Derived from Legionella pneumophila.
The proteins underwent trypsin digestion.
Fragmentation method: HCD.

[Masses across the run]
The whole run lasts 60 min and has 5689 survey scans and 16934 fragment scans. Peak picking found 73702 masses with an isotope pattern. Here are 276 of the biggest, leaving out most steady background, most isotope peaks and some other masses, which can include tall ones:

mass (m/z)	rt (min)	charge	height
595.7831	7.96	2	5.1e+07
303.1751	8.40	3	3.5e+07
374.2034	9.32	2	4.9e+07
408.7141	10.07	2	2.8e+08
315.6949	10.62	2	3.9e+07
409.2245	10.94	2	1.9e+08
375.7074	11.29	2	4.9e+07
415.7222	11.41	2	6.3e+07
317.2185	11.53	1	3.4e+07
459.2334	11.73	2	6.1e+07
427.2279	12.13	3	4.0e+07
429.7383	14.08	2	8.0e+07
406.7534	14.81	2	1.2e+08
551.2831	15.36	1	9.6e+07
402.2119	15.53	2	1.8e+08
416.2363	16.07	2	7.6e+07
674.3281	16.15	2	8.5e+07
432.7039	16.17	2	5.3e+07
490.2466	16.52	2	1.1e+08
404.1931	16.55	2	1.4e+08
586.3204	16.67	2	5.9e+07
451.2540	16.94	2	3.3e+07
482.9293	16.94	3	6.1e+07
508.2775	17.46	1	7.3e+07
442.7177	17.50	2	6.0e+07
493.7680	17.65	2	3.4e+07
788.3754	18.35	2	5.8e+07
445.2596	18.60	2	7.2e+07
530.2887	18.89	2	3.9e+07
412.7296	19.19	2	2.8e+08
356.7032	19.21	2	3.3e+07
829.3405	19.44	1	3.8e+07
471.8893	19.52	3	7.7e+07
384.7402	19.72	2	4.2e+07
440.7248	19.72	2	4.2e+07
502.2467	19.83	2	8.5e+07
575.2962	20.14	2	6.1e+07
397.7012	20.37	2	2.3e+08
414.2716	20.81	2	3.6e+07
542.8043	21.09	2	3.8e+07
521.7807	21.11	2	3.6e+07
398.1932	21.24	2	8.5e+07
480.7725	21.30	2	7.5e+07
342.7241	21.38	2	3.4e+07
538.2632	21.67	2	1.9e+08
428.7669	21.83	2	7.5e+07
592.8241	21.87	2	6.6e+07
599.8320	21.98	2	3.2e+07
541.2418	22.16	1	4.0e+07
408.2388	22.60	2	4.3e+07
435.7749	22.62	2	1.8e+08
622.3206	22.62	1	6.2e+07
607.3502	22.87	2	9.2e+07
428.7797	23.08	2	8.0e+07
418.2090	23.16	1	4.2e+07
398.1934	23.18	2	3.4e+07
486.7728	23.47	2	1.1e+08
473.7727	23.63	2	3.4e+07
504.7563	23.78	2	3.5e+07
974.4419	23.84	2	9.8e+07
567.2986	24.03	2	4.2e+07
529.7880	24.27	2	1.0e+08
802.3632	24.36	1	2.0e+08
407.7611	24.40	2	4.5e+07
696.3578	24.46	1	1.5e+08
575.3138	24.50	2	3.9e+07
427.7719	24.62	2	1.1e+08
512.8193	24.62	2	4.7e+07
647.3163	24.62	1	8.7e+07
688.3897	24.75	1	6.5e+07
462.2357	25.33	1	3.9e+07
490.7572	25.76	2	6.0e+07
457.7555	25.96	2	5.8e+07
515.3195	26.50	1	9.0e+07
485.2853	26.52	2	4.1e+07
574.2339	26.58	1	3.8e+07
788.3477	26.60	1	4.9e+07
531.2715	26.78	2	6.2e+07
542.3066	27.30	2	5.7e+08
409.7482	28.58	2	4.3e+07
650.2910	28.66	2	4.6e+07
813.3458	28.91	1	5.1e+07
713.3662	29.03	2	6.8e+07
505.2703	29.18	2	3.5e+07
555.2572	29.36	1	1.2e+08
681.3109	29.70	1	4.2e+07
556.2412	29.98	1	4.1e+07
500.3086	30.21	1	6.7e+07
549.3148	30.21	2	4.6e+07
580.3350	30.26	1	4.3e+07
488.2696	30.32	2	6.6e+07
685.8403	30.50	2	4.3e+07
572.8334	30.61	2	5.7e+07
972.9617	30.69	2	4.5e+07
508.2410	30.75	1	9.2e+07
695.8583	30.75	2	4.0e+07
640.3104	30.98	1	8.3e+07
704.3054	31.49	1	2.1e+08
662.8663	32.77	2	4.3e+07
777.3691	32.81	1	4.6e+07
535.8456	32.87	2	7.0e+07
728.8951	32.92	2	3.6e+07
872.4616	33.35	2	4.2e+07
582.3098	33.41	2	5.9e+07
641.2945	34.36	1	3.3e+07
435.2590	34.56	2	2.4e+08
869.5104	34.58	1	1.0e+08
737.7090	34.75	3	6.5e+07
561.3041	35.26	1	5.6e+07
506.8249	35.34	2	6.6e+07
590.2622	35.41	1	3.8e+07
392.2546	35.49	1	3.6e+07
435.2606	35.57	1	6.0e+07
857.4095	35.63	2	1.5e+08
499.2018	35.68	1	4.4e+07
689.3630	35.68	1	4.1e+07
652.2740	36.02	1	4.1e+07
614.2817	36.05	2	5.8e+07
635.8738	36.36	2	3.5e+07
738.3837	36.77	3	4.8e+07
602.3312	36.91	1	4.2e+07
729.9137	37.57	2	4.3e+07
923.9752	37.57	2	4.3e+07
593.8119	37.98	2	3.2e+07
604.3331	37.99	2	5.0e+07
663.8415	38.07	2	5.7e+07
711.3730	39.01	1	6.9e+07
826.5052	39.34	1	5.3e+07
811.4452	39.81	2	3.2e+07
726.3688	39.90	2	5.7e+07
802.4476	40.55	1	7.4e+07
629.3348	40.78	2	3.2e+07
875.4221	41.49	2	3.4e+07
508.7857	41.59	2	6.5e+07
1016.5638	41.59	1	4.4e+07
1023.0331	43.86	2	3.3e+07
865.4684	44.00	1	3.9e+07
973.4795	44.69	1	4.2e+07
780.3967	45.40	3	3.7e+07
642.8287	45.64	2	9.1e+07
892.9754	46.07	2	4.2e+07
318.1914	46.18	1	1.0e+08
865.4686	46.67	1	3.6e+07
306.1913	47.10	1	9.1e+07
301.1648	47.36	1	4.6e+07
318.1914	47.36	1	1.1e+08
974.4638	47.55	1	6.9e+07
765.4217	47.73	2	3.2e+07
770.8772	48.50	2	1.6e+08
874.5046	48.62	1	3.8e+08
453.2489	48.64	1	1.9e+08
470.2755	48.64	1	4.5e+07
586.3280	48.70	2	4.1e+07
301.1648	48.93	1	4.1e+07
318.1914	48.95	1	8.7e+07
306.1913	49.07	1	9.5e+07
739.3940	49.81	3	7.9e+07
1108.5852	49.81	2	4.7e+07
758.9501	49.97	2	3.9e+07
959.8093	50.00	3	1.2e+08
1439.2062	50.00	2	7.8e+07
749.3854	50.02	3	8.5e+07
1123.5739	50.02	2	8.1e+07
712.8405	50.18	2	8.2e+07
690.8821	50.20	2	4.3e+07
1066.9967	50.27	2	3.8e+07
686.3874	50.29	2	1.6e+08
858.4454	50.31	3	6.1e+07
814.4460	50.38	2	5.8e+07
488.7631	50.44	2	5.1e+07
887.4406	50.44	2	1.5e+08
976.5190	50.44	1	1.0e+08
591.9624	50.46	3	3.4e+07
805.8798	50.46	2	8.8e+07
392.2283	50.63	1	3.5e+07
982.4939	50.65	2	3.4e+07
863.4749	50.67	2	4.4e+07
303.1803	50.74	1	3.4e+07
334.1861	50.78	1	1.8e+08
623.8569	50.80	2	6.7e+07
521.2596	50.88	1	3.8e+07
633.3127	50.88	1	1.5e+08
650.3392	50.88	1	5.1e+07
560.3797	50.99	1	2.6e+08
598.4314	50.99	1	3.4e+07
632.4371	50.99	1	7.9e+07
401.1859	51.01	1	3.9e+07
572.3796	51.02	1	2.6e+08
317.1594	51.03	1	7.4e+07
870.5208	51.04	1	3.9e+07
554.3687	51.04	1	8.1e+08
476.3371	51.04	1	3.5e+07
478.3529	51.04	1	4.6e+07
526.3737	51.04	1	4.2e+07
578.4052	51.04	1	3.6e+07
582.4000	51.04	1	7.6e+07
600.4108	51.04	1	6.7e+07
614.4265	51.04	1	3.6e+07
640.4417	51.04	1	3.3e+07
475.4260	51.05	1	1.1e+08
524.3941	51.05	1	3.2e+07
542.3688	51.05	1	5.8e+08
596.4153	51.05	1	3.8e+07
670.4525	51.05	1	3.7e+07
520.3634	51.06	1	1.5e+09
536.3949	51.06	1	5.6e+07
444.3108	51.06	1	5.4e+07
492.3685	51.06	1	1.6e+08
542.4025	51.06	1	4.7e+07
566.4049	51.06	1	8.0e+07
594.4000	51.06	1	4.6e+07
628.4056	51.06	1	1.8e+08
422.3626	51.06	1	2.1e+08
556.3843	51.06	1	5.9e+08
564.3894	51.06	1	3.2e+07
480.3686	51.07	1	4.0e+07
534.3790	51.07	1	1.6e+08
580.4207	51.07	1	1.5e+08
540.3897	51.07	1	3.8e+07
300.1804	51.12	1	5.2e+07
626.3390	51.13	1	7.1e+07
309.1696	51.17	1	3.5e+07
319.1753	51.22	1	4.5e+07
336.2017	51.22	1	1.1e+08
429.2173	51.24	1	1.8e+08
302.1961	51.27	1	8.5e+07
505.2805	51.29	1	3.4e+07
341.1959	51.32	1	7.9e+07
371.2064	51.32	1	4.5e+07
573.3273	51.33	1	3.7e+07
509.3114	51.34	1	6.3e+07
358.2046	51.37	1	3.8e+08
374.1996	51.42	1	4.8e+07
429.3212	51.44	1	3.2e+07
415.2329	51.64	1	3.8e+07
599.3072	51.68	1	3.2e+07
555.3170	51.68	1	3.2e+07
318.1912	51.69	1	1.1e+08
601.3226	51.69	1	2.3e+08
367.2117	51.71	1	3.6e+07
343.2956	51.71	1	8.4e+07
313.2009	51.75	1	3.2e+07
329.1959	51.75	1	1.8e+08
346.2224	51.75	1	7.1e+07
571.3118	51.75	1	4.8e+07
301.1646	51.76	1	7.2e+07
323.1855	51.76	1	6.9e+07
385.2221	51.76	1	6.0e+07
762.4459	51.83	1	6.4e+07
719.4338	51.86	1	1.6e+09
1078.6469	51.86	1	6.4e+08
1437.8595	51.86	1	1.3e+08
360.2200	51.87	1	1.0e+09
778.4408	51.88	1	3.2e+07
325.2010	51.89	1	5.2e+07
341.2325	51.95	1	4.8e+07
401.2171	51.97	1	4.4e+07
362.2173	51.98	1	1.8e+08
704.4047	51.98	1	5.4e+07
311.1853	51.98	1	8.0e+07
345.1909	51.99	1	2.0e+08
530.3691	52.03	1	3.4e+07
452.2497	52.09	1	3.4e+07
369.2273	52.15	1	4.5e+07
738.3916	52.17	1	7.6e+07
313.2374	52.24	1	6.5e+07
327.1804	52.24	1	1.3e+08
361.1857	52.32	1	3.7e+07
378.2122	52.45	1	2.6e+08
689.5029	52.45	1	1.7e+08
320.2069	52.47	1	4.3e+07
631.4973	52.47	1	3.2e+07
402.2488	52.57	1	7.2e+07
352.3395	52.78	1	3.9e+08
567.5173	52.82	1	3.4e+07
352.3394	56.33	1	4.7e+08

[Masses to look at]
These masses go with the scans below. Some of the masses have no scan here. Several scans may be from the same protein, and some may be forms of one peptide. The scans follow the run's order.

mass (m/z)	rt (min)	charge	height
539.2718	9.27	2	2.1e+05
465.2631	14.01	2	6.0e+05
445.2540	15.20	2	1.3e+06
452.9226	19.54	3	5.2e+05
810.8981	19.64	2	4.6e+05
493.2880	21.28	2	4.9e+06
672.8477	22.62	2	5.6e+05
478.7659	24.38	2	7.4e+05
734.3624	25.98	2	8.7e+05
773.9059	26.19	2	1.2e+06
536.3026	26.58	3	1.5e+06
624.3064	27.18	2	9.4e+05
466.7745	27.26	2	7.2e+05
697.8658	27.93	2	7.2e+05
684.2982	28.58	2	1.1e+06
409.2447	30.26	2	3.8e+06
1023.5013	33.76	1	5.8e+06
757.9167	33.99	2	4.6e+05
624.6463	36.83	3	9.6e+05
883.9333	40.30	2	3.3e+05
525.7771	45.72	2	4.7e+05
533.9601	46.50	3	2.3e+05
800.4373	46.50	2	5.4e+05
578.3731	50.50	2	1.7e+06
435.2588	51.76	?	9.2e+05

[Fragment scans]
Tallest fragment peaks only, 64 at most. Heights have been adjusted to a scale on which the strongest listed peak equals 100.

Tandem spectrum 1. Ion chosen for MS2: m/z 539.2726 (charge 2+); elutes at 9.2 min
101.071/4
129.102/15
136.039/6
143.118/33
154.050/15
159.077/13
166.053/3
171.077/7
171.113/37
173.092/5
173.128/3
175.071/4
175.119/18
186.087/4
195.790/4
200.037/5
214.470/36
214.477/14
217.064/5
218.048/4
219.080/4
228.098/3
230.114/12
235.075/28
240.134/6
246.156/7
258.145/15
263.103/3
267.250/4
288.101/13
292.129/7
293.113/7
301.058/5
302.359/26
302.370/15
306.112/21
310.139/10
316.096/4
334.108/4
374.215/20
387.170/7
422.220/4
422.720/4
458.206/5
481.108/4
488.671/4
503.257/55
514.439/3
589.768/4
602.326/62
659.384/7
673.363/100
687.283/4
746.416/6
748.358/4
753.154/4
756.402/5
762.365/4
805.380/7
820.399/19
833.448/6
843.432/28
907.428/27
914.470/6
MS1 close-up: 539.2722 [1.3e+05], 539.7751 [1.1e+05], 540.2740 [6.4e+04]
Suggested sequence: VASM[+15.9949]AVEQAR
Estimated probability: 99%
Protein: cysteine desulfurase (JBK99_00950, A0AAN5T9L8)
Fragment annotation:
ion	m/z
imm Q	101.07
a2	143.12
AS internal	159.08
b2	171.11
y1	175.12
SM[+15.9949]-H2O internal	217.06
M[+15.9949]A internal	219.08
SM[+15.9949] internal	235.08
b3-H2O	240.13
y2	246.16
b3	258.15
ASM[+15.9949]-H2O internal	288.10
ASM[+15.9949] internal	306.11
y3	374.22
b4-H2O	387.17
b5-H2O	458.21
y4	503.26
y5	602.33
y6	673.36
y7-CH4SO	756.40
y7	820.40
y8-CH4SO	843.43
y8	907.43
y9-CH4SO	914.47

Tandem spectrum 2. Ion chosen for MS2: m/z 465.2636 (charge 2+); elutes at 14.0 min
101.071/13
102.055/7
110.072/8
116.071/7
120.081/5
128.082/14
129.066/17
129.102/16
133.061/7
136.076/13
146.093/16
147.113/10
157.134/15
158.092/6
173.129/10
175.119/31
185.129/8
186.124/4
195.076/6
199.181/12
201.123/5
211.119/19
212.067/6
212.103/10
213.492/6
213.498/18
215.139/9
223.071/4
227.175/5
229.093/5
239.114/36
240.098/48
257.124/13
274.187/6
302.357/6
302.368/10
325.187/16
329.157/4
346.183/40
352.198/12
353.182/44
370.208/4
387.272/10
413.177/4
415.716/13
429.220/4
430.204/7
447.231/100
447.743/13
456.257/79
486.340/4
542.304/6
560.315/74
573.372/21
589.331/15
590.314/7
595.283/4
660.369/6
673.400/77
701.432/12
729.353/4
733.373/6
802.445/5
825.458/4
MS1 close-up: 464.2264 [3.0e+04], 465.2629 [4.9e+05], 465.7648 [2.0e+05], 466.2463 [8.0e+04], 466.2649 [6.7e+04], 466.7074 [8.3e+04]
Suggested sequence: QQLLTGNR
Estimated probability: 99%
Protein: UDP-N-acetylglucosamine--N-acetylmuramyl-(pentapeptide) pyrophosphoryl-undecaprenol N-acetylglucosamine transferase (murG, Q5ZXC4)
Fragment annotation:
ion	m/z
a1	101.07
y1-NH3	158.09
y1	175.12
LL-CO internal	199.18
LT internal	215.14
LL internal	227.18
b2-H2O	239.11
b2-NH3	240.10
b2	257.12
y3-NH3	329.16
y3	346.18
b3-H2O	352.20
b3-NH3	353.18
b3	370.21
y4-H2O	429.22
y4-NH3	430.20
y4	447.23
prec-H2O++	456.26
y5-H2O	542.30
y5	560.32
y6	673.40

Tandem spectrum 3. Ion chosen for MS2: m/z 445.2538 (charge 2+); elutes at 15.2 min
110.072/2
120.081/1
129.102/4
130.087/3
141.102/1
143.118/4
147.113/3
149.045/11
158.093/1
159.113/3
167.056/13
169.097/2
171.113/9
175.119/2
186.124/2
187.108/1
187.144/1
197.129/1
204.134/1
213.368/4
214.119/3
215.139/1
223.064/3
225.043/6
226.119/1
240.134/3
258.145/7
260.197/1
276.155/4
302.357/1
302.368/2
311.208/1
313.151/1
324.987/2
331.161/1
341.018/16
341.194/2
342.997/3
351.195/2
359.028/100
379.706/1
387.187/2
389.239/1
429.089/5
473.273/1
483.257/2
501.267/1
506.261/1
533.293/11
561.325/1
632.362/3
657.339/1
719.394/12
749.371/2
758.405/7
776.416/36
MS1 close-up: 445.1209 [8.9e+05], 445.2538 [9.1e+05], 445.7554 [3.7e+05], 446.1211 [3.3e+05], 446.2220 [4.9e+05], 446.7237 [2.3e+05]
Suggested sequence: IGSVSGIEK
Estimated probability: 99%
Protein: UDP-N-acetylglucosamine--N-acetylmuramyl-(pentapeptide) pyrophosphoryl-undecaprenol N-acetylglucosamine transferase (murG, Q5ZXC4)
Fragment annotation:
ion	m/z
y1-H2O	129.10
y1-NH3	130.09
a2	143.12
y1	147.11
b2	171.11
b3-H2O	240.13
b3	258.15
y2	276.16
GSVS internal	331.16
y7-H2O++	351.20
y8-H2O++	379.71
SGIE internal	387.19
y3	389.24
a6	473.27
b6-H2O	483.26
b6	501.27
y5	533.29
y6	632.36
y7	719.39
y8-H2O	758.41
y8	776.42

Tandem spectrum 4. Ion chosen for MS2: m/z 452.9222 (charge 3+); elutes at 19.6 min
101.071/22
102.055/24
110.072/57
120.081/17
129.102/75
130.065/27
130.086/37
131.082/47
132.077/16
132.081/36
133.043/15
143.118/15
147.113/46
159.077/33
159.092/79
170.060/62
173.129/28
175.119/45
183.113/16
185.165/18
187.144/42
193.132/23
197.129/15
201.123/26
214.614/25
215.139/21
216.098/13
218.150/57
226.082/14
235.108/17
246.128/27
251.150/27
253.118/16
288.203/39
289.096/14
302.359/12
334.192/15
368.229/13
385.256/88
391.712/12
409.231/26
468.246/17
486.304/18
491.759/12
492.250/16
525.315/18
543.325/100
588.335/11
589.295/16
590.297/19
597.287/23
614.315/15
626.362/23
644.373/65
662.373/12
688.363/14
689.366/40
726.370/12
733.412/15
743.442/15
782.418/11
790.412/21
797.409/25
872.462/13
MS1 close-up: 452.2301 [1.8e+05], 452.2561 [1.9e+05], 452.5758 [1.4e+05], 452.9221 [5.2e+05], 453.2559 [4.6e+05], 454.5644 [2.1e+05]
Suggested sequence: QDKIEVTGTPIR
Estimated probability: 99%
Protein: UDP-N-acetylglucosamine--N-acetylmuramyl-(pentapeptide) pyrophosphoryl-undecaprenol N-acetylglucosamine transferase (murG, Q5ZXC4)
Fragment annotation:
ion	m/z
a1	101.07
imm E	102.06
y1	175.12
y3++	193.13
a2	216.10
b2-H2O	226.08
y2	288.20
y3-NH3	368.23
y3	385.26
b4-NH3	468.25
y4	486.30
y5-H2O	525.32
y5	543.33
b5-NH3	597.29
b5	614.32
y6-H2O	626.36
y6	644.37
y7	743.44
b7-NH3	797.41

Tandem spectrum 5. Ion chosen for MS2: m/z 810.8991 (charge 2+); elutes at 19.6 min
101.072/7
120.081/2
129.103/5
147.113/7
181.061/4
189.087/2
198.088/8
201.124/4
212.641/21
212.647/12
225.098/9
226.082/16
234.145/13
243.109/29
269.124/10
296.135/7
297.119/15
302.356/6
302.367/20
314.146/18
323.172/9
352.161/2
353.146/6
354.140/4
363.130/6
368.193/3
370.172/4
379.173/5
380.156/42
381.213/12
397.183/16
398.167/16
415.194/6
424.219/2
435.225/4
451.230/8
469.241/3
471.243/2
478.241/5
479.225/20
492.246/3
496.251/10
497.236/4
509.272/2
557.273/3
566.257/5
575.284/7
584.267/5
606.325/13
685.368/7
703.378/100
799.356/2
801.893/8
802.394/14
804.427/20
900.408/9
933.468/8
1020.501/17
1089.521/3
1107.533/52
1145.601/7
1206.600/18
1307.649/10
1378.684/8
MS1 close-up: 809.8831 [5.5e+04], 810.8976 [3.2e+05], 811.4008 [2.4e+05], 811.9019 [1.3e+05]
Suggested sequence: QNATVSSETPPQFSK
Estimated probability: 99%
Protein: Oxidoreductase, FAD-binding (lpg1044, Q5ZWP1)
Fragment annotation:
ion	m/z
a1	101.07
imm F	120.08
y1-H2O	129.10
y1	147.11
TV internal	201.12
b2-H2O	225.10
b2-NH3	226.08
y2	234.15
b2	243.11
b3-H2O	296.14
b3-NH3	297.12
b3	314.15
PPQ internal	323.17
y3	381.21
b4-H2O	397.18
b4-NH3	398.17
b4	415.19
TPPQ internal	424.22
y4-NH3	492.25
b5-H2O	496.25
b5-NH3	497.24
y4	509.27
PPQFS internal	557.27
b6-NH3	584.27
y5	606.33
y6-H2O	685.37
y6	703.38
b8-H2O	799.36
prec-H2O++	801.89
prec-H2O++ isotope	802.39
y7	804.43
b9-H2O	900.41
y8	933.47
y9	1020.50
y10-H2O	1089.52
y10	1107.53
y11	1206.60
y12	1307.65
y13	1378.68

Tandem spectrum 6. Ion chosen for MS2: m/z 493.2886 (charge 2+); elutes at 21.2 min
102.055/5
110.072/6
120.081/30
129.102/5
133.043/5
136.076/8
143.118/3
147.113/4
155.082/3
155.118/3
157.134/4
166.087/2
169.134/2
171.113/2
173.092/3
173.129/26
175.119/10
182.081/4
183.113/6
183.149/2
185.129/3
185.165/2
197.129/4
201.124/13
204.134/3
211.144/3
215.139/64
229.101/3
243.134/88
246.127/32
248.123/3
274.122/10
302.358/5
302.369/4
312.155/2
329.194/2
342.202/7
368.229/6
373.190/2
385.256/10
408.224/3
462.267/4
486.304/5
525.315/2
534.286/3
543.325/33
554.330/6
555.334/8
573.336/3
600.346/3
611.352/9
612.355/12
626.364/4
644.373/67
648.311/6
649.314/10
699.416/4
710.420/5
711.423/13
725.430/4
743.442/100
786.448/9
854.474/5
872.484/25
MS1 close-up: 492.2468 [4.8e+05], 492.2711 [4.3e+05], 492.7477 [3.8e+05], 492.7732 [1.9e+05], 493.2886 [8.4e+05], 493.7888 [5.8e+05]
Compared with scan 4, the neutral mass is about 371.18 Da lighter. Shared peaks include that scan's y1, y3, y4, y5, y6 and y7. Shifted by that mass: that scan's b5 to 243.13 (b2 here).
Suggested sequence: IEVTGTPIR
Estimated probability: 99%
Protein: UDP-N-acetylglucosamine--N-acetylmuramyl-(pentapeptide) pyrophosphoryl-undecaprenol N-acetylglucosamine transferase (murG, Q5ZXC4)
Fragment annotation:
ion	m/z
imm E	102.06
VT-CO internal	173.13
y1	175.12
VT-H2O internal	183.11
PI-CO internal	183.15
VT internal	201.12
PI internal	211.14
a2	215.14
b2	243.13
b3	342.20
y3-NH3	368.23
y3	385.26
y4	486.30
y5-H2O	525.32
y5	543.33
y6-H2O	626.36
y6	644.37
y7-H2O	725.43
y7	743.44
y8-H2O	854.47
y8	872.48

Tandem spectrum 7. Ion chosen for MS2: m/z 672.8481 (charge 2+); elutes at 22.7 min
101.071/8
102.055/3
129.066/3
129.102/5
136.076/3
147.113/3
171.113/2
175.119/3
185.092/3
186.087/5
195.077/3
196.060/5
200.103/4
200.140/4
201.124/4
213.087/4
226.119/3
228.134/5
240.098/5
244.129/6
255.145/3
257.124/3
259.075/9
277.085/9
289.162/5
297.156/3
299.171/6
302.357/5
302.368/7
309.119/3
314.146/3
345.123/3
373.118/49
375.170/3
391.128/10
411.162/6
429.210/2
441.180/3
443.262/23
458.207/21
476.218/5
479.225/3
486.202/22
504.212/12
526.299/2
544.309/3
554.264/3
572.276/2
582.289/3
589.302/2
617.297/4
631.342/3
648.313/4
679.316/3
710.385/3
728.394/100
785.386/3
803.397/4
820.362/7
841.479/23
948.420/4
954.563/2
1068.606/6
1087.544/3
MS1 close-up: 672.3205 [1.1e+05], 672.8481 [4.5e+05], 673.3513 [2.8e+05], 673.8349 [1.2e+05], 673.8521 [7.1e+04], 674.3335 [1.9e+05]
Suggested sequence: EM[+15.9949]NLLPSTPQAK
Estimated probability: 99%
Protein: Oxidoreductase, FAD-binding (lpg1044, Q5ZWP1)
Fragment annotation:
ion	m/z
imm Q	101.07
a1	102.06
y1-H2O	129.10
y1	147.11
PS internal	185.09
QA internal	200.10
y2-H2O	200.14
y2-NH3	201.12
b2-CH4SO	213.09
PQ internal	226.12
NL internal	228.13
b2-H2O	259.08
b2	277.09
PQA internal	297.16
b3-H2O	373.12
M[+15.9949]NL internal	375.17
b3	391.13
y4	443.26
a4	476.22
b4-H2O	486.20
b4	504.21
y5-H2O	526.30
y5	544.31
PSTPQA internal	582.29
a5	589.30
b5	617.30
y6	631.34
y7-H2O	710.39
y7	728.39
y8	841.48
y9	954.56
y10	1068.61

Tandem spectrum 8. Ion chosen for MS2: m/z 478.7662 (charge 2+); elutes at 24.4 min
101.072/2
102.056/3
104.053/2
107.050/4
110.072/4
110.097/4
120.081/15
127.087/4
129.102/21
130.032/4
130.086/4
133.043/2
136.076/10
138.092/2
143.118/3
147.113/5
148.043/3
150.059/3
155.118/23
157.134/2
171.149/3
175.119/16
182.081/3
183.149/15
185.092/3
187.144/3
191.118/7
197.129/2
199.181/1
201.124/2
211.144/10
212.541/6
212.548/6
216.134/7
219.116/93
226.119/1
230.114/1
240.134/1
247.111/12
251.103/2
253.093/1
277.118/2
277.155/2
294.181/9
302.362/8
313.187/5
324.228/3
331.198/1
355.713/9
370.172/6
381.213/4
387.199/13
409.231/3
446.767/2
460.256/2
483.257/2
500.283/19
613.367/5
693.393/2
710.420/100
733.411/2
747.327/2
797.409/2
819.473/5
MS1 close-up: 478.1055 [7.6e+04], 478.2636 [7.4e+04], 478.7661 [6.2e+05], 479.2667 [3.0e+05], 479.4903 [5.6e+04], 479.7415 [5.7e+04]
Suggested sequence: M[+15.9949]VPILPDR
Estimated probability: 99%
Protein: Oxidoreductase, FAD-binding (lpg1044, Q5ZWP1)
Fragment annotation:
ion	m/z
imm M	104.05
y1	175.12
PI-CO internal	183.15
VP internal	197.13
PI internal	211.14
a2	219.12
b2	247.11
PIL internal	324.23
y6++	355.71
y3-NH3	370.17
y3	387.20
prec-CH4SO++	446.77
y4-NH3	483.26
y4	500.28
y5	613.37
y6-NH3	693.39
y6	710.42

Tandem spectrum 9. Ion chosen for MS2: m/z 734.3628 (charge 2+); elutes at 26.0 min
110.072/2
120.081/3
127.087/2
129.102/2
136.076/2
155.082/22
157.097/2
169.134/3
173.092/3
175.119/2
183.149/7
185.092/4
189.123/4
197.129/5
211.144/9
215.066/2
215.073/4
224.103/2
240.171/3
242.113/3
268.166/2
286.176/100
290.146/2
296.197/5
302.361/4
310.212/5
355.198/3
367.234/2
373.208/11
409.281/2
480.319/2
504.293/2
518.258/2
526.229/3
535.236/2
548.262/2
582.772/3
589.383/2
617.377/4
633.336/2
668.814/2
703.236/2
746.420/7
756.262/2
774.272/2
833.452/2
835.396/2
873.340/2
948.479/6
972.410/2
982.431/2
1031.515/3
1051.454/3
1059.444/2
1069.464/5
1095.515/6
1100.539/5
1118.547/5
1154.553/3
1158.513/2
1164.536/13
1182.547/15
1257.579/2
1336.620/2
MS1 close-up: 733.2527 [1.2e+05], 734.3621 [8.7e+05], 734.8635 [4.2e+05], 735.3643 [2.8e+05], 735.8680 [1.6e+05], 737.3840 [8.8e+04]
Suggested sequence: IPVVAHESDM[+15.9949]SPGL
Estimated probability: 99%
Protein: UDP-N-acetylglucosamine--N-acetylmuramyl-(pentapeptide) pyrophosphoryl-undecaprenol N-acetylglucosamine transferase (murG, Q5ZXC4)
Fragment annotation:
ion	m/z
imm H	110.07
PG-CO internal	127.09
PG internal	155.08
SP-CO internal	157.10
PV-CO internal	169.13
a2	183.15
SP internal	185.09
y2	189.12
PV internal	197.13
b2	211.14
SPG-H2O internal	224.10
SPG internal	242.11
y3-H2O	268.17
y3	286.18
PVV internal	296.20
b3	310.21
y4-H2O	355.20
PVVA internal	367.23
y4	373.21
b4	409.28
b5	480.32
PVVAH internal	504.29
b10++	548.26
b11-H2O++	582.77
a6	589.38
b6	617.38
PVVAHE internal	633.34
b13++	668.81
b7	746.42
b8	833.45
b9	948.48
b10-CH4SO	1031.52
y10	1059.44
b10	1095.52
b11-CH4SO	1118.55
a11	1154.55
y11	1158.51
b11-H2O	1164.54
b11	1182.55
y12	1257.58
b13	1336.62

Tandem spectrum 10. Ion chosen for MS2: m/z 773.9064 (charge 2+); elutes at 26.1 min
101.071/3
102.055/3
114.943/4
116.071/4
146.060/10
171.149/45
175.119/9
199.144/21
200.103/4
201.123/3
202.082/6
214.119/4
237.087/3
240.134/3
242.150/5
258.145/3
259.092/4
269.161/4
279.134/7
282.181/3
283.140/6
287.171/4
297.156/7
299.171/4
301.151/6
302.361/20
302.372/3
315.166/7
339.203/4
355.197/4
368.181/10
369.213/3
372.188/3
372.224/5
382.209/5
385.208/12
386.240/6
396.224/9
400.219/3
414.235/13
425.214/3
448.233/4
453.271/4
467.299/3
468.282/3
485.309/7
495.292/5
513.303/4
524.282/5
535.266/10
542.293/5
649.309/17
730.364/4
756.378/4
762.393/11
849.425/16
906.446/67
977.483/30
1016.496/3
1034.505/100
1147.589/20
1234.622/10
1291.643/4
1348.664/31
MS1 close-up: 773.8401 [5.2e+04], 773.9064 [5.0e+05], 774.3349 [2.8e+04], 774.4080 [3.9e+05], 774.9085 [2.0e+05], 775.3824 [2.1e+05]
Suggested sequence: VVGGSLGAGSINSC[+57.0215]IR
Estimated probability: 99%
Protein: UDP-N-acetylglucosamine--N-acetylmuramyl-(pentapeptide) pyrophosphoryl-undecaprenol N-acetylglucosamine transferase (murG, Q5ZXC4)
Fragment annotation:
ion	m/z
a2	171.15
y1	175.12
b2	199.14
SL internal	201.12
NS internal	202.08
VGG internal	214.12
GSL-H2O internal	240.13
LGA internal	242.15
GSL internal	258.15
SIN-H2O internal	297.16
LGAG internal	299.17
VGGS internal	301.15
SIN internal	315.17
GSIN internal	372.19
a5	372.22
b5-H2O	382.21
b5	400.22
y3	448.23
a6	485.31
b6-H2O	495.29
b6	513.30
y4	535.27
y5	649.31
y6	762.39
y7	849.43
y8	906.45
y9	977.48
y10-H2O	1016.50
y10	1034.51
y11	1147.59
y12	1234.62
y13	1291.64
y14	1348.66

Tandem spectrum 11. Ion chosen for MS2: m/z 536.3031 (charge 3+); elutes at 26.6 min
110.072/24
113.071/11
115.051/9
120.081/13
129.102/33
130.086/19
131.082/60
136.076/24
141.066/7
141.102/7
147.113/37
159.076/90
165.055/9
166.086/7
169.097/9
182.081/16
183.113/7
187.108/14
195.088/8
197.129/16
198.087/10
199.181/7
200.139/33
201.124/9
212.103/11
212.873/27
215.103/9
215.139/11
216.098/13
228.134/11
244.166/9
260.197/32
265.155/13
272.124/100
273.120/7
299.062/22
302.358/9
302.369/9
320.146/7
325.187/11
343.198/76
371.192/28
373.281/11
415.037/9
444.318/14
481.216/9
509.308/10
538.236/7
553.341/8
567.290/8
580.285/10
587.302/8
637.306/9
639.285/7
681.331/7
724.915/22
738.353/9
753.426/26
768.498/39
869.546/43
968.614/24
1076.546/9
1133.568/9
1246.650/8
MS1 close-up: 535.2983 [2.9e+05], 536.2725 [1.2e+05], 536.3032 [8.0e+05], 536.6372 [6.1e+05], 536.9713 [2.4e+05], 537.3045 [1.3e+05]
Suggested sequence: TGGGTAGHVTPNIALIK
Estimated probability: 99%
Protein: UDP-N-acetylglucosamine--N-acetylmuramyl-(pentapeptide) pyrophosphoryl-undecaprenol N-acetylglucosamine transferase (murG, Q5ZXC4)
Fragment annotation:
ion	m/z
imm H	110.07
GG internal	115.05
y1-H2O	129.10
y1-NH3	130.09
a2	131.08
b2-H2O	141.07
y1	147.11
b2	159.08
VT-H2O internal	183.11
GH internal	195.09
b3-H2O	198.09
NI-CO internal	200.14
VT internal	201.12
PN internal	212.10
b3	216.10
NI internal	228.13
y2	260.20
b4	273.12
b8++	320.15
PNI internal	325.19
y3	373.28
y4	444.32
PNIAL internal	509.31
y10++	553.34
b8	639.29
y15++	724.92
b9	738.35
y16++	753.43
y7	768.50
y8	869.55
y9	968.61

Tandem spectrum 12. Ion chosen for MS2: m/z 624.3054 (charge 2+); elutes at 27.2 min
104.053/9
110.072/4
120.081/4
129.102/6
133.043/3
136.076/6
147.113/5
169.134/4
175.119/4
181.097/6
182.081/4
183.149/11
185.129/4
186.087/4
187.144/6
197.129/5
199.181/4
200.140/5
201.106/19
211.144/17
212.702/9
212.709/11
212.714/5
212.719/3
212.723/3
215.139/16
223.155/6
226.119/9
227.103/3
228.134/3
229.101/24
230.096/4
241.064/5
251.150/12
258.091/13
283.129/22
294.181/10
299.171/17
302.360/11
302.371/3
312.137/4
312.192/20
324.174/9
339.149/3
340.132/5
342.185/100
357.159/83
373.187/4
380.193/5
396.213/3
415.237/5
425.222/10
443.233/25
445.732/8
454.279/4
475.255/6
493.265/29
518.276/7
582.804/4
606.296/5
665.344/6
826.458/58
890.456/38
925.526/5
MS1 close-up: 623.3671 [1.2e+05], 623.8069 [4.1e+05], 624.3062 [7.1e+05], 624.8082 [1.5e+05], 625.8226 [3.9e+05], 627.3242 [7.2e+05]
Suggested sequence: C[+57.0215]PVPQFPVM[+15.9949]R via the M+1 peak
Estimated probability: 90%
Protein: Oxidoreductase, FAD-binding (lpg1044, Q5ZWP1)
Fragment annotation:
ion	m/z
imm M	104.05
imm F	120.08
a1	133.04
y1	175.12
a2	230.10
b2	258.09
PVP internal	294.18
b3-H2O	339.15
b3	357.16
PQF internal	373.19
y7++	445.73
y4-CH4SO	454.28
y4	518.28
y5	665.34
y7-CH4SO	826.46
y7	890.46
y8-CH4SO	925.53

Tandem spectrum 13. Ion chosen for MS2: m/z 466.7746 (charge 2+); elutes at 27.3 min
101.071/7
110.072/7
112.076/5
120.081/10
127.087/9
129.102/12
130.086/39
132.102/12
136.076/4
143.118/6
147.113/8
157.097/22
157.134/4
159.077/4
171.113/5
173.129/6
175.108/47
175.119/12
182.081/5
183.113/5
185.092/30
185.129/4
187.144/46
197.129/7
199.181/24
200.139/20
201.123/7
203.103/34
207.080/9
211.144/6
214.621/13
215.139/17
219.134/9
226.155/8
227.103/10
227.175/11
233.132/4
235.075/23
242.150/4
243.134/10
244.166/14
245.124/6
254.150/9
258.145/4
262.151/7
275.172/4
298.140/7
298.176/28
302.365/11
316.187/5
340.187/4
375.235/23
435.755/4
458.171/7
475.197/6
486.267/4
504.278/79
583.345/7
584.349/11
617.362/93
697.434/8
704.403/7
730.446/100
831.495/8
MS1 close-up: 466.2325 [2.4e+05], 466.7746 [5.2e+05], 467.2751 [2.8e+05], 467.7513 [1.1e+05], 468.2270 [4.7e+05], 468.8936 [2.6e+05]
Suggested sequence: TTLIELSR
Estimated probability: 99%
Protein: Flagellar motor protein (JBK99_00775, A0AAN5SV43)
Fragment annotation:
ion	m/z
LS-CO internal	173.13
a2	175.11
y1	175.12
LS-H2O internal	183.11
b2-H2O	185.09
TL-CO internal	187.14
TL-H2O internal	197.13
LI-CO internal	199.18
LS internal	201.12
b2	203.10
TL internal	215.14
LI internal	227.18
IE internal	243.13
y2-NH3	245.12
y2	262.15
b3-H2O	298.18
b3	316.19
y3	375.24
y4-H2O	486.27
y4	504.28
y5	617.36
y6	730.45
y7	831.50

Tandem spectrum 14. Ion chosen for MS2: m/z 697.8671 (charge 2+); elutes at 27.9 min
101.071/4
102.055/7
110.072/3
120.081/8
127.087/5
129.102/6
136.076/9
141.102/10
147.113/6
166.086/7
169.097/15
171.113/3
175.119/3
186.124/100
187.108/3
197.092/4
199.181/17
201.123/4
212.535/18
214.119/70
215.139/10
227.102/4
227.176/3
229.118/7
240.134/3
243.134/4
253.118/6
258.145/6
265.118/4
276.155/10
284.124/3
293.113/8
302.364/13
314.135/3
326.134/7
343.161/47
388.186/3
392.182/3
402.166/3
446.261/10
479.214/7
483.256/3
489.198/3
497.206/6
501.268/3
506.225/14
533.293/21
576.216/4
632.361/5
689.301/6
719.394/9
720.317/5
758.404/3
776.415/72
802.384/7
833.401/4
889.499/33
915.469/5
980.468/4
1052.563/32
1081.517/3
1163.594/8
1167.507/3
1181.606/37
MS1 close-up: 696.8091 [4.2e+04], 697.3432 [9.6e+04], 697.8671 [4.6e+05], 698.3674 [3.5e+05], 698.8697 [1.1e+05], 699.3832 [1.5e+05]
Compared with scan 3, this peptide measures about 505.23 Da heavier. Shared peaks include scan 3's y1, y2, y5, y6, y7 and y8.
Suggested sequence: NVEYIGSVSGIEK
Estimated probability: 90%
Protein: UDP-N-acetylglucosamine--N-acetylmuramyl-(pentapeptide) pyrophosphoryl-undecaprenol N-acetylglucosamine transferase (murG, Q5ZXC4)
Fragment annotation:
ion	m/z
imm E	102.06
y1-H2O	129.10
imm Y	136.08
y1	147.11
SV-H2O internal	169.10
IG internal	171.11
a2	186.12
SV internal	187.11
b2-NH3	197.09
VE-CO internal	201.12
b2	214.12
IE-CO internal	215.14
VE internal	229.12
IE internal	243.13
y2-H2O	258.15
EY-CO internal	265.12
y2	276.16
EY internal	293.11
b3-NH3	326.13
b3	343.16
VEY internal	392.18
y4	446.26
b4-NH3	489.20
b4	506.23
y5	533.29
y6	632.36
y7	719.39
y8-H2O	758.40
y8	776.42
y9	889.50
y10	1052.56
y11-H2O	1163.59
y11	1181.61

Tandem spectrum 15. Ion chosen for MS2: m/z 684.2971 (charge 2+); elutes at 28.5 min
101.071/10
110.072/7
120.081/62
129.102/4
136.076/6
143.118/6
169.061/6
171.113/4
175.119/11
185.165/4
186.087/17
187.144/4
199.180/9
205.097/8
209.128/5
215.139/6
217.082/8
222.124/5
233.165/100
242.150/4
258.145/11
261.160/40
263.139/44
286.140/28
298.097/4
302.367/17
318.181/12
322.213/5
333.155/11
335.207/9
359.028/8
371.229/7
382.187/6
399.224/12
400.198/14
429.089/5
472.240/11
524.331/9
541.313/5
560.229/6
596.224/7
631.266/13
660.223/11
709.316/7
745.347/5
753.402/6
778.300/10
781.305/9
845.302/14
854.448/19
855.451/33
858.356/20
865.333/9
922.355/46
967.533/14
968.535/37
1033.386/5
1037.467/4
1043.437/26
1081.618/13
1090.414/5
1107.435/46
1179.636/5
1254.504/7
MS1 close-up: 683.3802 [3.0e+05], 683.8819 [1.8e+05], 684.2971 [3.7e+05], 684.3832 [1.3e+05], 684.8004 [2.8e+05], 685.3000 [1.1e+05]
Suggested sequence: not identified

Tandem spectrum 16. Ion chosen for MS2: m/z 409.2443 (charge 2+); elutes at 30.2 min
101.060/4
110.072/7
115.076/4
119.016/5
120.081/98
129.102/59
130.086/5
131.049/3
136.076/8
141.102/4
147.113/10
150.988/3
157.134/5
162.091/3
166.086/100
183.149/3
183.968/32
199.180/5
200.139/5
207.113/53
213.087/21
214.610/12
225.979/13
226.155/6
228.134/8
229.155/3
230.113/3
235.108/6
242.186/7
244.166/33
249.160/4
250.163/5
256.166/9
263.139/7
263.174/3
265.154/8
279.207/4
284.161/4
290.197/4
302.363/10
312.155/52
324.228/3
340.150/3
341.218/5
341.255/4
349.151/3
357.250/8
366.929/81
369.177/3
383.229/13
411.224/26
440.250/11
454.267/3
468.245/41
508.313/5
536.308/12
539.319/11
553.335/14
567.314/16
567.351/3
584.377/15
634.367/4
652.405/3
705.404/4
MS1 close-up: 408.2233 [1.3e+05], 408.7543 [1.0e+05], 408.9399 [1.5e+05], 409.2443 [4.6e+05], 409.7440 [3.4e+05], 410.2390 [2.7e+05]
Suggested sequence: IKPDVVF
Estimated probability: 90%
Protein: UDP-N-acetylglucosamine--N-acetylmuramyl-(pentapeptide) pyrophosphoryl-undecaprenol N-acetylglucosamine transferase (murG, Q5ZXC4)
Fragment annotation:
ion	m/z
imm F	120.08
y1	166.09
b2	242.19
y2	265.15
PDV internal	312.16
PDVV internal	411.22
KPDV internal	440.25
b4	454.27
b5-NH3	536.31
b5	553.34
b6	652.41

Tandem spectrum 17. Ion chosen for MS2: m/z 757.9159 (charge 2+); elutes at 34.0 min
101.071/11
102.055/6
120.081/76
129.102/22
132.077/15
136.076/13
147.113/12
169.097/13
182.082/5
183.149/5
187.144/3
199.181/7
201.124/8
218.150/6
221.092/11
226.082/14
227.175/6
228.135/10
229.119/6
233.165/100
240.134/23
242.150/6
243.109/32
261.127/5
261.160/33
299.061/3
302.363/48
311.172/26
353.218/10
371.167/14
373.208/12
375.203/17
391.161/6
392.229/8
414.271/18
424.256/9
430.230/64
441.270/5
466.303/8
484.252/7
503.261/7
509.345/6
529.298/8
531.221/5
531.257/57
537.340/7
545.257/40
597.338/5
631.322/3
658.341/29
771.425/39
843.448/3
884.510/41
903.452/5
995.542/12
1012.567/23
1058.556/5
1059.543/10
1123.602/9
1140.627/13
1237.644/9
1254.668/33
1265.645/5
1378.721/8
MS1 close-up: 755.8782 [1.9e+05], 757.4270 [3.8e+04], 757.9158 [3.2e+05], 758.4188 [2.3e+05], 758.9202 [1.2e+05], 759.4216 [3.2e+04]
Suggested sequence: FINQQLLIDGPEK
Estimated probability: 99%
Protein: J domain-containing protein (O6C86_03135, A0A4V4PC75)
Fragment annotation:
ion	m/z
imm Q	101.07
imm E	102.06
imm F	120.08
y1-H2O	129.10
y1	147.11
LL-CO internal	199.18
ID-CO internal	201.12
LL internal	227.18
IN internal	228.14
ID internal	229.12
a2	233.17
QL internal	242.15
NQ internal	243.11
b2	261.16
NQQ internal	371.17
y3	373.21
b3	375.20
y4	430.23
INQQ internal	484.25
b4	503.26
y5	545.26
b5	631.32
y6	658.34
y7	771.43
y8	884.51
y9-NH3	995.54
y9	1012.57
y10-NH3	1123.60
y10	1140.63
y11-NH3	1237.64
y11	1254.67

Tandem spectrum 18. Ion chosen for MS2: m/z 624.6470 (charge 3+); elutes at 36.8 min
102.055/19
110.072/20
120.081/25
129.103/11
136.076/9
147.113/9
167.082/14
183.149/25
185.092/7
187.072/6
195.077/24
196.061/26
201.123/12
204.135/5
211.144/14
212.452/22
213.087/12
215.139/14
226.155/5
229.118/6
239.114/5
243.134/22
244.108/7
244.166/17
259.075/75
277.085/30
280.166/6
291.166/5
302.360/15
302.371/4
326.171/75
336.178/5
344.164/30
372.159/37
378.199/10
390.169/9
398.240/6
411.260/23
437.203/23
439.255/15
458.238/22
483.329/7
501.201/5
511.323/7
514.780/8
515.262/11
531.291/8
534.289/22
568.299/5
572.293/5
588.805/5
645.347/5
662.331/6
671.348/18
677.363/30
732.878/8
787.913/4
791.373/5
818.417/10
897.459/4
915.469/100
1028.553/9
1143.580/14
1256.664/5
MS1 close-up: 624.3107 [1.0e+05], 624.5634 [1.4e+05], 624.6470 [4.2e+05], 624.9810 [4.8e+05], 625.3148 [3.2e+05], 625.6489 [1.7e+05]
Suggested sequence: EM[+15.9949]IEPLDIPFHGVSSGK
Estimated probability: 99%
Protein: UDP-N-acetylglucosamine--N-acetylmuramyl-(pentapeptide) pyrophosphoryl-undecaprenol N-acetylglucosamine transferase (murG, Q5ZXC4)
Fragment annotation:
ion	m/z
a1	102.06
imm H	110.07
imm F	120.08
y1-H2O	129.10
y1	147.11
PL-CO internal	183.15
LD-CO internal	201.12
y2	204.14
PL internal	211.14
b2-CH4SO	213.09
IE-CO internal	215.14
LD internal	229.12
IE internal	243.13
b2-H2O	259.08
b2	277.09
y3	291.17
b3-CH4SO	326.17
y7++	336.18
b3-H2O	372.16
y4	378.20
b3	390.17
PLDI internal	439.26
y9++	458.24
b4-H2O	501.20
y10++	514.78
y6	534.29
y11++	572.29
y7	671.35
y13++	677.36
y14-H2O++	732.88
y8	818.42
y9-H2O	897.46
y9	915.47
y10	1028.55
y11	1143.58
y12	1256.66

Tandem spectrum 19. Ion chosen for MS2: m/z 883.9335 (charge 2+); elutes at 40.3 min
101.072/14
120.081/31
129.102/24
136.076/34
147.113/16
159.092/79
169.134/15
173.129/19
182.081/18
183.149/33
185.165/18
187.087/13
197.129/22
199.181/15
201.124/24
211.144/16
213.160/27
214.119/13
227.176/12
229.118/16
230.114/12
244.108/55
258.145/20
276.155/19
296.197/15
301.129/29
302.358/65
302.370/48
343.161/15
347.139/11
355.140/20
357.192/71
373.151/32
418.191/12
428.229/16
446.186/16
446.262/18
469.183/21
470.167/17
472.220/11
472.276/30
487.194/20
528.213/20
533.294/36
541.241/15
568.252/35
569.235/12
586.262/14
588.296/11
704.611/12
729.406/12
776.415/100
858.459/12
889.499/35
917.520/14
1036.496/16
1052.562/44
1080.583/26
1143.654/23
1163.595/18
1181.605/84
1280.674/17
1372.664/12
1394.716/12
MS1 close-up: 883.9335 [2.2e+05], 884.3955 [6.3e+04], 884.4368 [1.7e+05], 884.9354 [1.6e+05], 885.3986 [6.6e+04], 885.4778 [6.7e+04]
Against scan 14, this peptide measures about 372.13 Da heavier. Recurring here: scan 14's y1, y2, y4, y5, y8, y9, y10 and y11. Moved by the same mass: that scan's b2 to 586.26 (b5 here).
Suggested sequence: EGWNVEYIGSVSGIEK
Estimated probability: 99%
Protein: UDP-N-acetylglucosamine--N-acetylmuramyl-(pentapeptide) pyrophosphoryl-undecaprenol N-acetylglucosamine transferase (murG, Q5ZXC4)
Fragment annotation:
ion	m/z
y1-H2O	129.10
imm Y	136.08
y1	147.11
imm W	159.09
VE-CO internal	201.12
NV internal	214.12
VE internal	229.12
GW internal	244.11
y2-H2O	258.15
y2	276.16
WN internal	301.13
NVE internal	343.16
b3-H2O	355.14
b3	373.15
y4	446.26
b4-H2O	469.18
b4-NH3	470.17
b4	487.19
y5	533.29
b5-H2O	568.25
b5-NH3	569.24
b5	586.26
y8	776.42
y9	889.50
y10	1052.56
y11-H2O	1163.60
y11	1181.61
y12	1280.67
y13	1394.72

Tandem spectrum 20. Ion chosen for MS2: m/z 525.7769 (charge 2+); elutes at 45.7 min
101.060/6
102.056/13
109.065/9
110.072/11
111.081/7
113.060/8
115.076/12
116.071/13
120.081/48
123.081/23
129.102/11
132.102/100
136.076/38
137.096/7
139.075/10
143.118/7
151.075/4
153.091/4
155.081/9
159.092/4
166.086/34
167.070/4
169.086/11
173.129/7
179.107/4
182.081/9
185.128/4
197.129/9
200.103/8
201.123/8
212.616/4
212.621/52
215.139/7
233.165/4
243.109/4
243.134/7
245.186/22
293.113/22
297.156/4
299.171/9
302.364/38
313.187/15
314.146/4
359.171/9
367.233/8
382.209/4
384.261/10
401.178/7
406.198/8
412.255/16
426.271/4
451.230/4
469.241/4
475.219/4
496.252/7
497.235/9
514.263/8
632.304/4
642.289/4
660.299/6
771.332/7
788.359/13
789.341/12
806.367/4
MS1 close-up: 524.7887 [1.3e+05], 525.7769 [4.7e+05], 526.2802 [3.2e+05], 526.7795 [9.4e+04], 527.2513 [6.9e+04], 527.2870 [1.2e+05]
Suggested sequence: AGANSLYEIL
Estimated probability: 99%
Protein: UDP-N-acetylglucosamine--N-acetylmuramyl-(pentapeptide) pyrophosphoryl-undecaprenol N-acetylglucosamine transferase (murG, Q5ZXC4)
Fragment annotation:
ion	m/z
imm E	102.06
y1	132.10
imm Y	136.08
b3	200.10
GAN internal	243.11
y2	245.19
b4	314.15
b5	401.18
LYE internal	406.20
b6-H2O	496.25
b6-NH3	497.24
b6	514.26
b7-NH3	660.30
b8-H2O	788.36
b8-NH3	789.34
b8	806.37

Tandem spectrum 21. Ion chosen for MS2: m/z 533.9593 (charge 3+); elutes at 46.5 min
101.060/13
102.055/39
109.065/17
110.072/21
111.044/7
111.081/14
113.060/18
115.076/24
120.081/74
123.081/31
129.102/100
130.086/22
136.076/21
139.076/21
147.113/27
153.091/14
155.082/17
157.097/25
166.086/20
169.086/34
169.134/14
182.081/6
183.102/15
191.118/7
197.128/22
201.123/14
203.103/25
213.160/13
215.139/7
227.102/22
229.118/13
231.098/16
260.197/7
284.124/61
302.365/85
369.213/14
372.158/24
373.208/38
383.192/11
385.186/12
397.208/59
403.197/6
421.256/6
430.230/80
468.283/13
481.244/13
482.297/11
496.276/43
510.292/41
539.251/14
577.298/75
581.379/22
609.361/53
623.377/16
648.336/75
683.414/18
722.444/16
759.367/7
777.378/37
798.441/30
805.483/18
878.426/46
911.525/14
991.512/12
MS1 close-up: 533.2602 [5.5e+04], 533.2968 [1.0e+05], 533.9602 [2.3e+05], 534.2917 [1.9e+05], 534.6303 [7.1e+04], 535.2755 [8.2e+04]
Suggested sequence: VPADLILTEAFGPEK
Estimated probability: 99%
Protein: Oxidoreductase, FAD-binding (lpg1044, Q5ZWP1)
Fragment annotation:
ion	m/z
imm E	102.06
imm F	120.08
y1-H2O	129.10
y1-NH3	130.09
y1	147.11
a2	169.13
b2	197.13
PAD internal	284.12
y3	373.21
b4	383.19
PADL internal	397.21
y4	430.23
a5	468.28
b5	496.28
PADLI internal	510.29
y5	577.30
b6	609.36
PADLIL internal	623.38
y6	648.34
b7	722.44
y7-H2O	759.37
y7	777.38
b8-H2O	805.48
y8	878.43
y9	991.51

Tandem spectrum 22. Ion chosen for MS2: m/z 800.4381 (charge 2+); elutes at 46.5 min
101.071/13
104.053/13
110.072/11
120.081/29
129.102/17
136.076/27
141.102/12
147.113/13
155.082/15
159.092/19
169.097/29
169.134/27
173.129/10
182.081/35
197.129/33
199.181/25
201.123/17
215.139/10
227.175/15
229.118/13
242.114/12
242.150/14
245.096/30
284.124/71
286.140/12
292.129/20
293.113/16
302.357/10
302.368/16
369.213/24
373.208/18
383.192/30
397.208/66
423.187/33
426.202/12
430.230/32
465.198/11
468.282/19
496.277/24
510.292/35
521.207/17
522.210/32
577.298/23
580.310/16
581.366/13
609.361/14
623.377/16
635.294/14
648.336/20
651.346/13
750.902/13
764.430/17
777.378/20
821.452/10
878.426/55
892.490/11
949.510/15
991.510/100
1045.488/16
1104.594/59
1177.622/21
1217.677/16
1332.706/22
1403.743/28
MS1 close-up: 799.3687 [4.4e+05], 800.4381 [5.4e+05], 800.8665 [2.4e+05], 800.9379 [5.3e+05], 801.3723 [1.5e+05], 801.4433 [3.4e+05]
The same neutral mass as scan 21, in a different charge state and at about the same time. Shared peaks include that scan's y1, y3, y4, y5, y6, y7, y8 and y9.
Suggested sequence: VPADLILTEAFGPEK
Estimated probability: 99%
Protein: Oxidoreductase, FAD-binding (lpg1044, Q5ZWP1)
Fragment annotation:
ion	m/z
imm F	120.08
y1-H2O	129.10
y1	147.11
a2	169.13
b2	197.13
PAD internal	284.12
y3	373.21
b4	383.19
PADL internal	397.21
y4	430.23
a5	468.28
b5	496.28
PADLI internal	510.29
y5	577.30
a6	581.37
b6	609.36
PADLIL internal	623.38
y6	648.34
y14++	750.90
y7	777.38
y8	878.43
y9	991.51
y10	1104.59
y11	1217.68
y12	1332.71
y13	1403.74

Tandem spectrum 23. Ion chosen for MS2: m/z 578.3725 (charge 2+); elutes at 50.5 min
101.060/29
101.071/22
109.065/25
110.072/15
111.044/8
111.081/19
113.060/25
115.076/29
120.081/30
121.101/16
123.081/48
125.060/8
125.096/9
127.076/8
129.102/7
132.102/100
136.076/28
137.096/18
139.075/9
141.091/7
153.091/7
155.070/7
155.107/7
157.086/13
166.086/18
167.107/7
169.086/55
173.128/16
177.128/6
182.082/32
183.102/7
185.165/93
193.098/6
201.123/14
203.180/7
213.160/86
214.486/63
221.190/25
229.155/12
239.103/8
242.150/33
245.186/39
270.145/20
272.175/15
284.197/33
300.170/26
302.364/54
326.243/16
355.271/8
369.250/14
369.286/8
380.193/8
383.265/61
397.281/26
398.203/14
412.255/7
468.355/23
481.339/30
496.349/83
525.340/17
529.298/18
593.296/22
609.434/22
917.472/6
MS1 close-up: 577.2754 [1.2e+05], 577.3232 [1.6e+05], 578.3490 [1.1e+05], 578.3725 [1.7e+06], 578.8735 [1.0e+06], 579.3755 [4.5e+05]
Suggested sequence: IVLGIIQSSLL
Estimated probability: 99%
Protein: UDP-N-acetylglucosamine--N-acetylmuramyl-(pentapeptide) pyrophosphoryl-undecaprenol N-acetylglucosamine transferase (murG, Q5ZXC4)
Fragment annotation:
ion	m/z
imm Q	101.07
y1	132.10
a2	185.17
b2	213.16
y2	245.19
LGI internal	284.20
b3	326.24
a4	355.27
b4	383.27
LGII internal	397.28
GIIQ internal	412.26
a5	468.36
b5	496.35
y5-H2O	529.30
b6	609.43

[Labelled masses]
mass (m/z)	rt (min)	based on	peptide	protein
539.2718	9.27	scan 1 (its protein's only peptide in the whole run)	VASM[+15.9949]AVEQAR	cysteine desulfurase (A0AAN5T9L8) (rests on one peptide)
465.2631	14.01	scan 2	QQLLTGNR	murG
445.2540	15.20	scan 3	IGSVSGIEK	murG
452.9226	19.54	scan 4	QDKIEVTGTPIR	murG
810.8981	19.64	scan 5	QNATVSSETPPQFSK	Oxidoreductase, FAD-binding (Q5ZWP1)
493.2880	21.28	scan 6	IEVTGTPIR	murG
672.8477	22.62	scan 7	EM[+15.9949]NLLPSTPQAK	Oxidoreductase, FAD-binding (Q5ZWP1)
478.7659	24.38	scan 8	M[+15.9949]VPILPDR	Oxidoreductase, FAD-binding (Q5ZWP1)
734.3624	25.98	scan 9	IPVVAHESDM[+15.9949]SPGL	murG
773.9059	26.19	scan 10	VVGGSLGAGSINSC[+57.0215]IR	murG
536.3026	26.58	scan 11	TGGGTAGHVTPNIALIK	murG
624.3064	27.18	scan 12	C[+57.0215]PVPQFPVM[+15.9949]R via the M+1 peak	Oxidoreductase, FAD-binding (Q5ZWP1)
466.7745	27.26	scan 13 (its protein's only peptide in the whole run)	TTLIELSR	Flagellar motor protein (A0AAN5SV43) (rests on one peptide)
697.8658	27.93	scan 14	NVEYIGSVSGIEK	murG
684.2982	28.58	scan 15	unlabelled	-
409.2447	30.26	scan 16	IKPDVVF	murG
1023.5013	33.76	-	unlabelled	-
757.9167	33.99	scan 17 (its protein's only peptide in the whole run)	FINQQLLIDGPEK	J domain-containing protein (A0A4V4PC75) (rests on one peptide)
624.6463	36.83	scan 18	EM[+15.9949]IEPLDIPFHGVSSGK	murG
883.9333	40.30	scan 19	EGWNVEYIGSVSGIEK	murG
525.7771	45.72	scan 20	AGANSLYEIL	murG
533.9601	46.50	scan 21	VPADLILTEAFGPEK	Oxidoreductase, FAD-binding (Q5ZWP1)
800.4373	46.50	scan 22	VPADLILTEAFGPEK	Oxidoreductase, FAD-binding (Q5ZWP1)
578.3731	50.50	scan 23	IVLGIIQSSLL	murG
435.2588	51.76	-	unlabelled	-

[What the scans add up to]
- Scans 2, 3, 4, 6, 9, 10, 11, 14, 16, 18, 19, 20 and 23: 13 peptides of UDP-N-acetylglucosamine--N-acetylmuramyl-(pentapeptide) pyrophosphoryl-undecaprenol N-acetylglucosamine transferase (murG, Q5ZXC4). These scans cover residues 8-24, 29-61, 77-87, 91-97, 116-129, 155-174, 192-207 and 262-271 of its 363 residues.
- Scans 5, 7, 8, 12, 21 and 22: 5 peptides of Oxidoreductase, FAD-binding (lpg1044, Q5ZWP1). These scans cover residues 189-200, 244-258, 297-306, 541-555 and 583-590 of its 657 residues.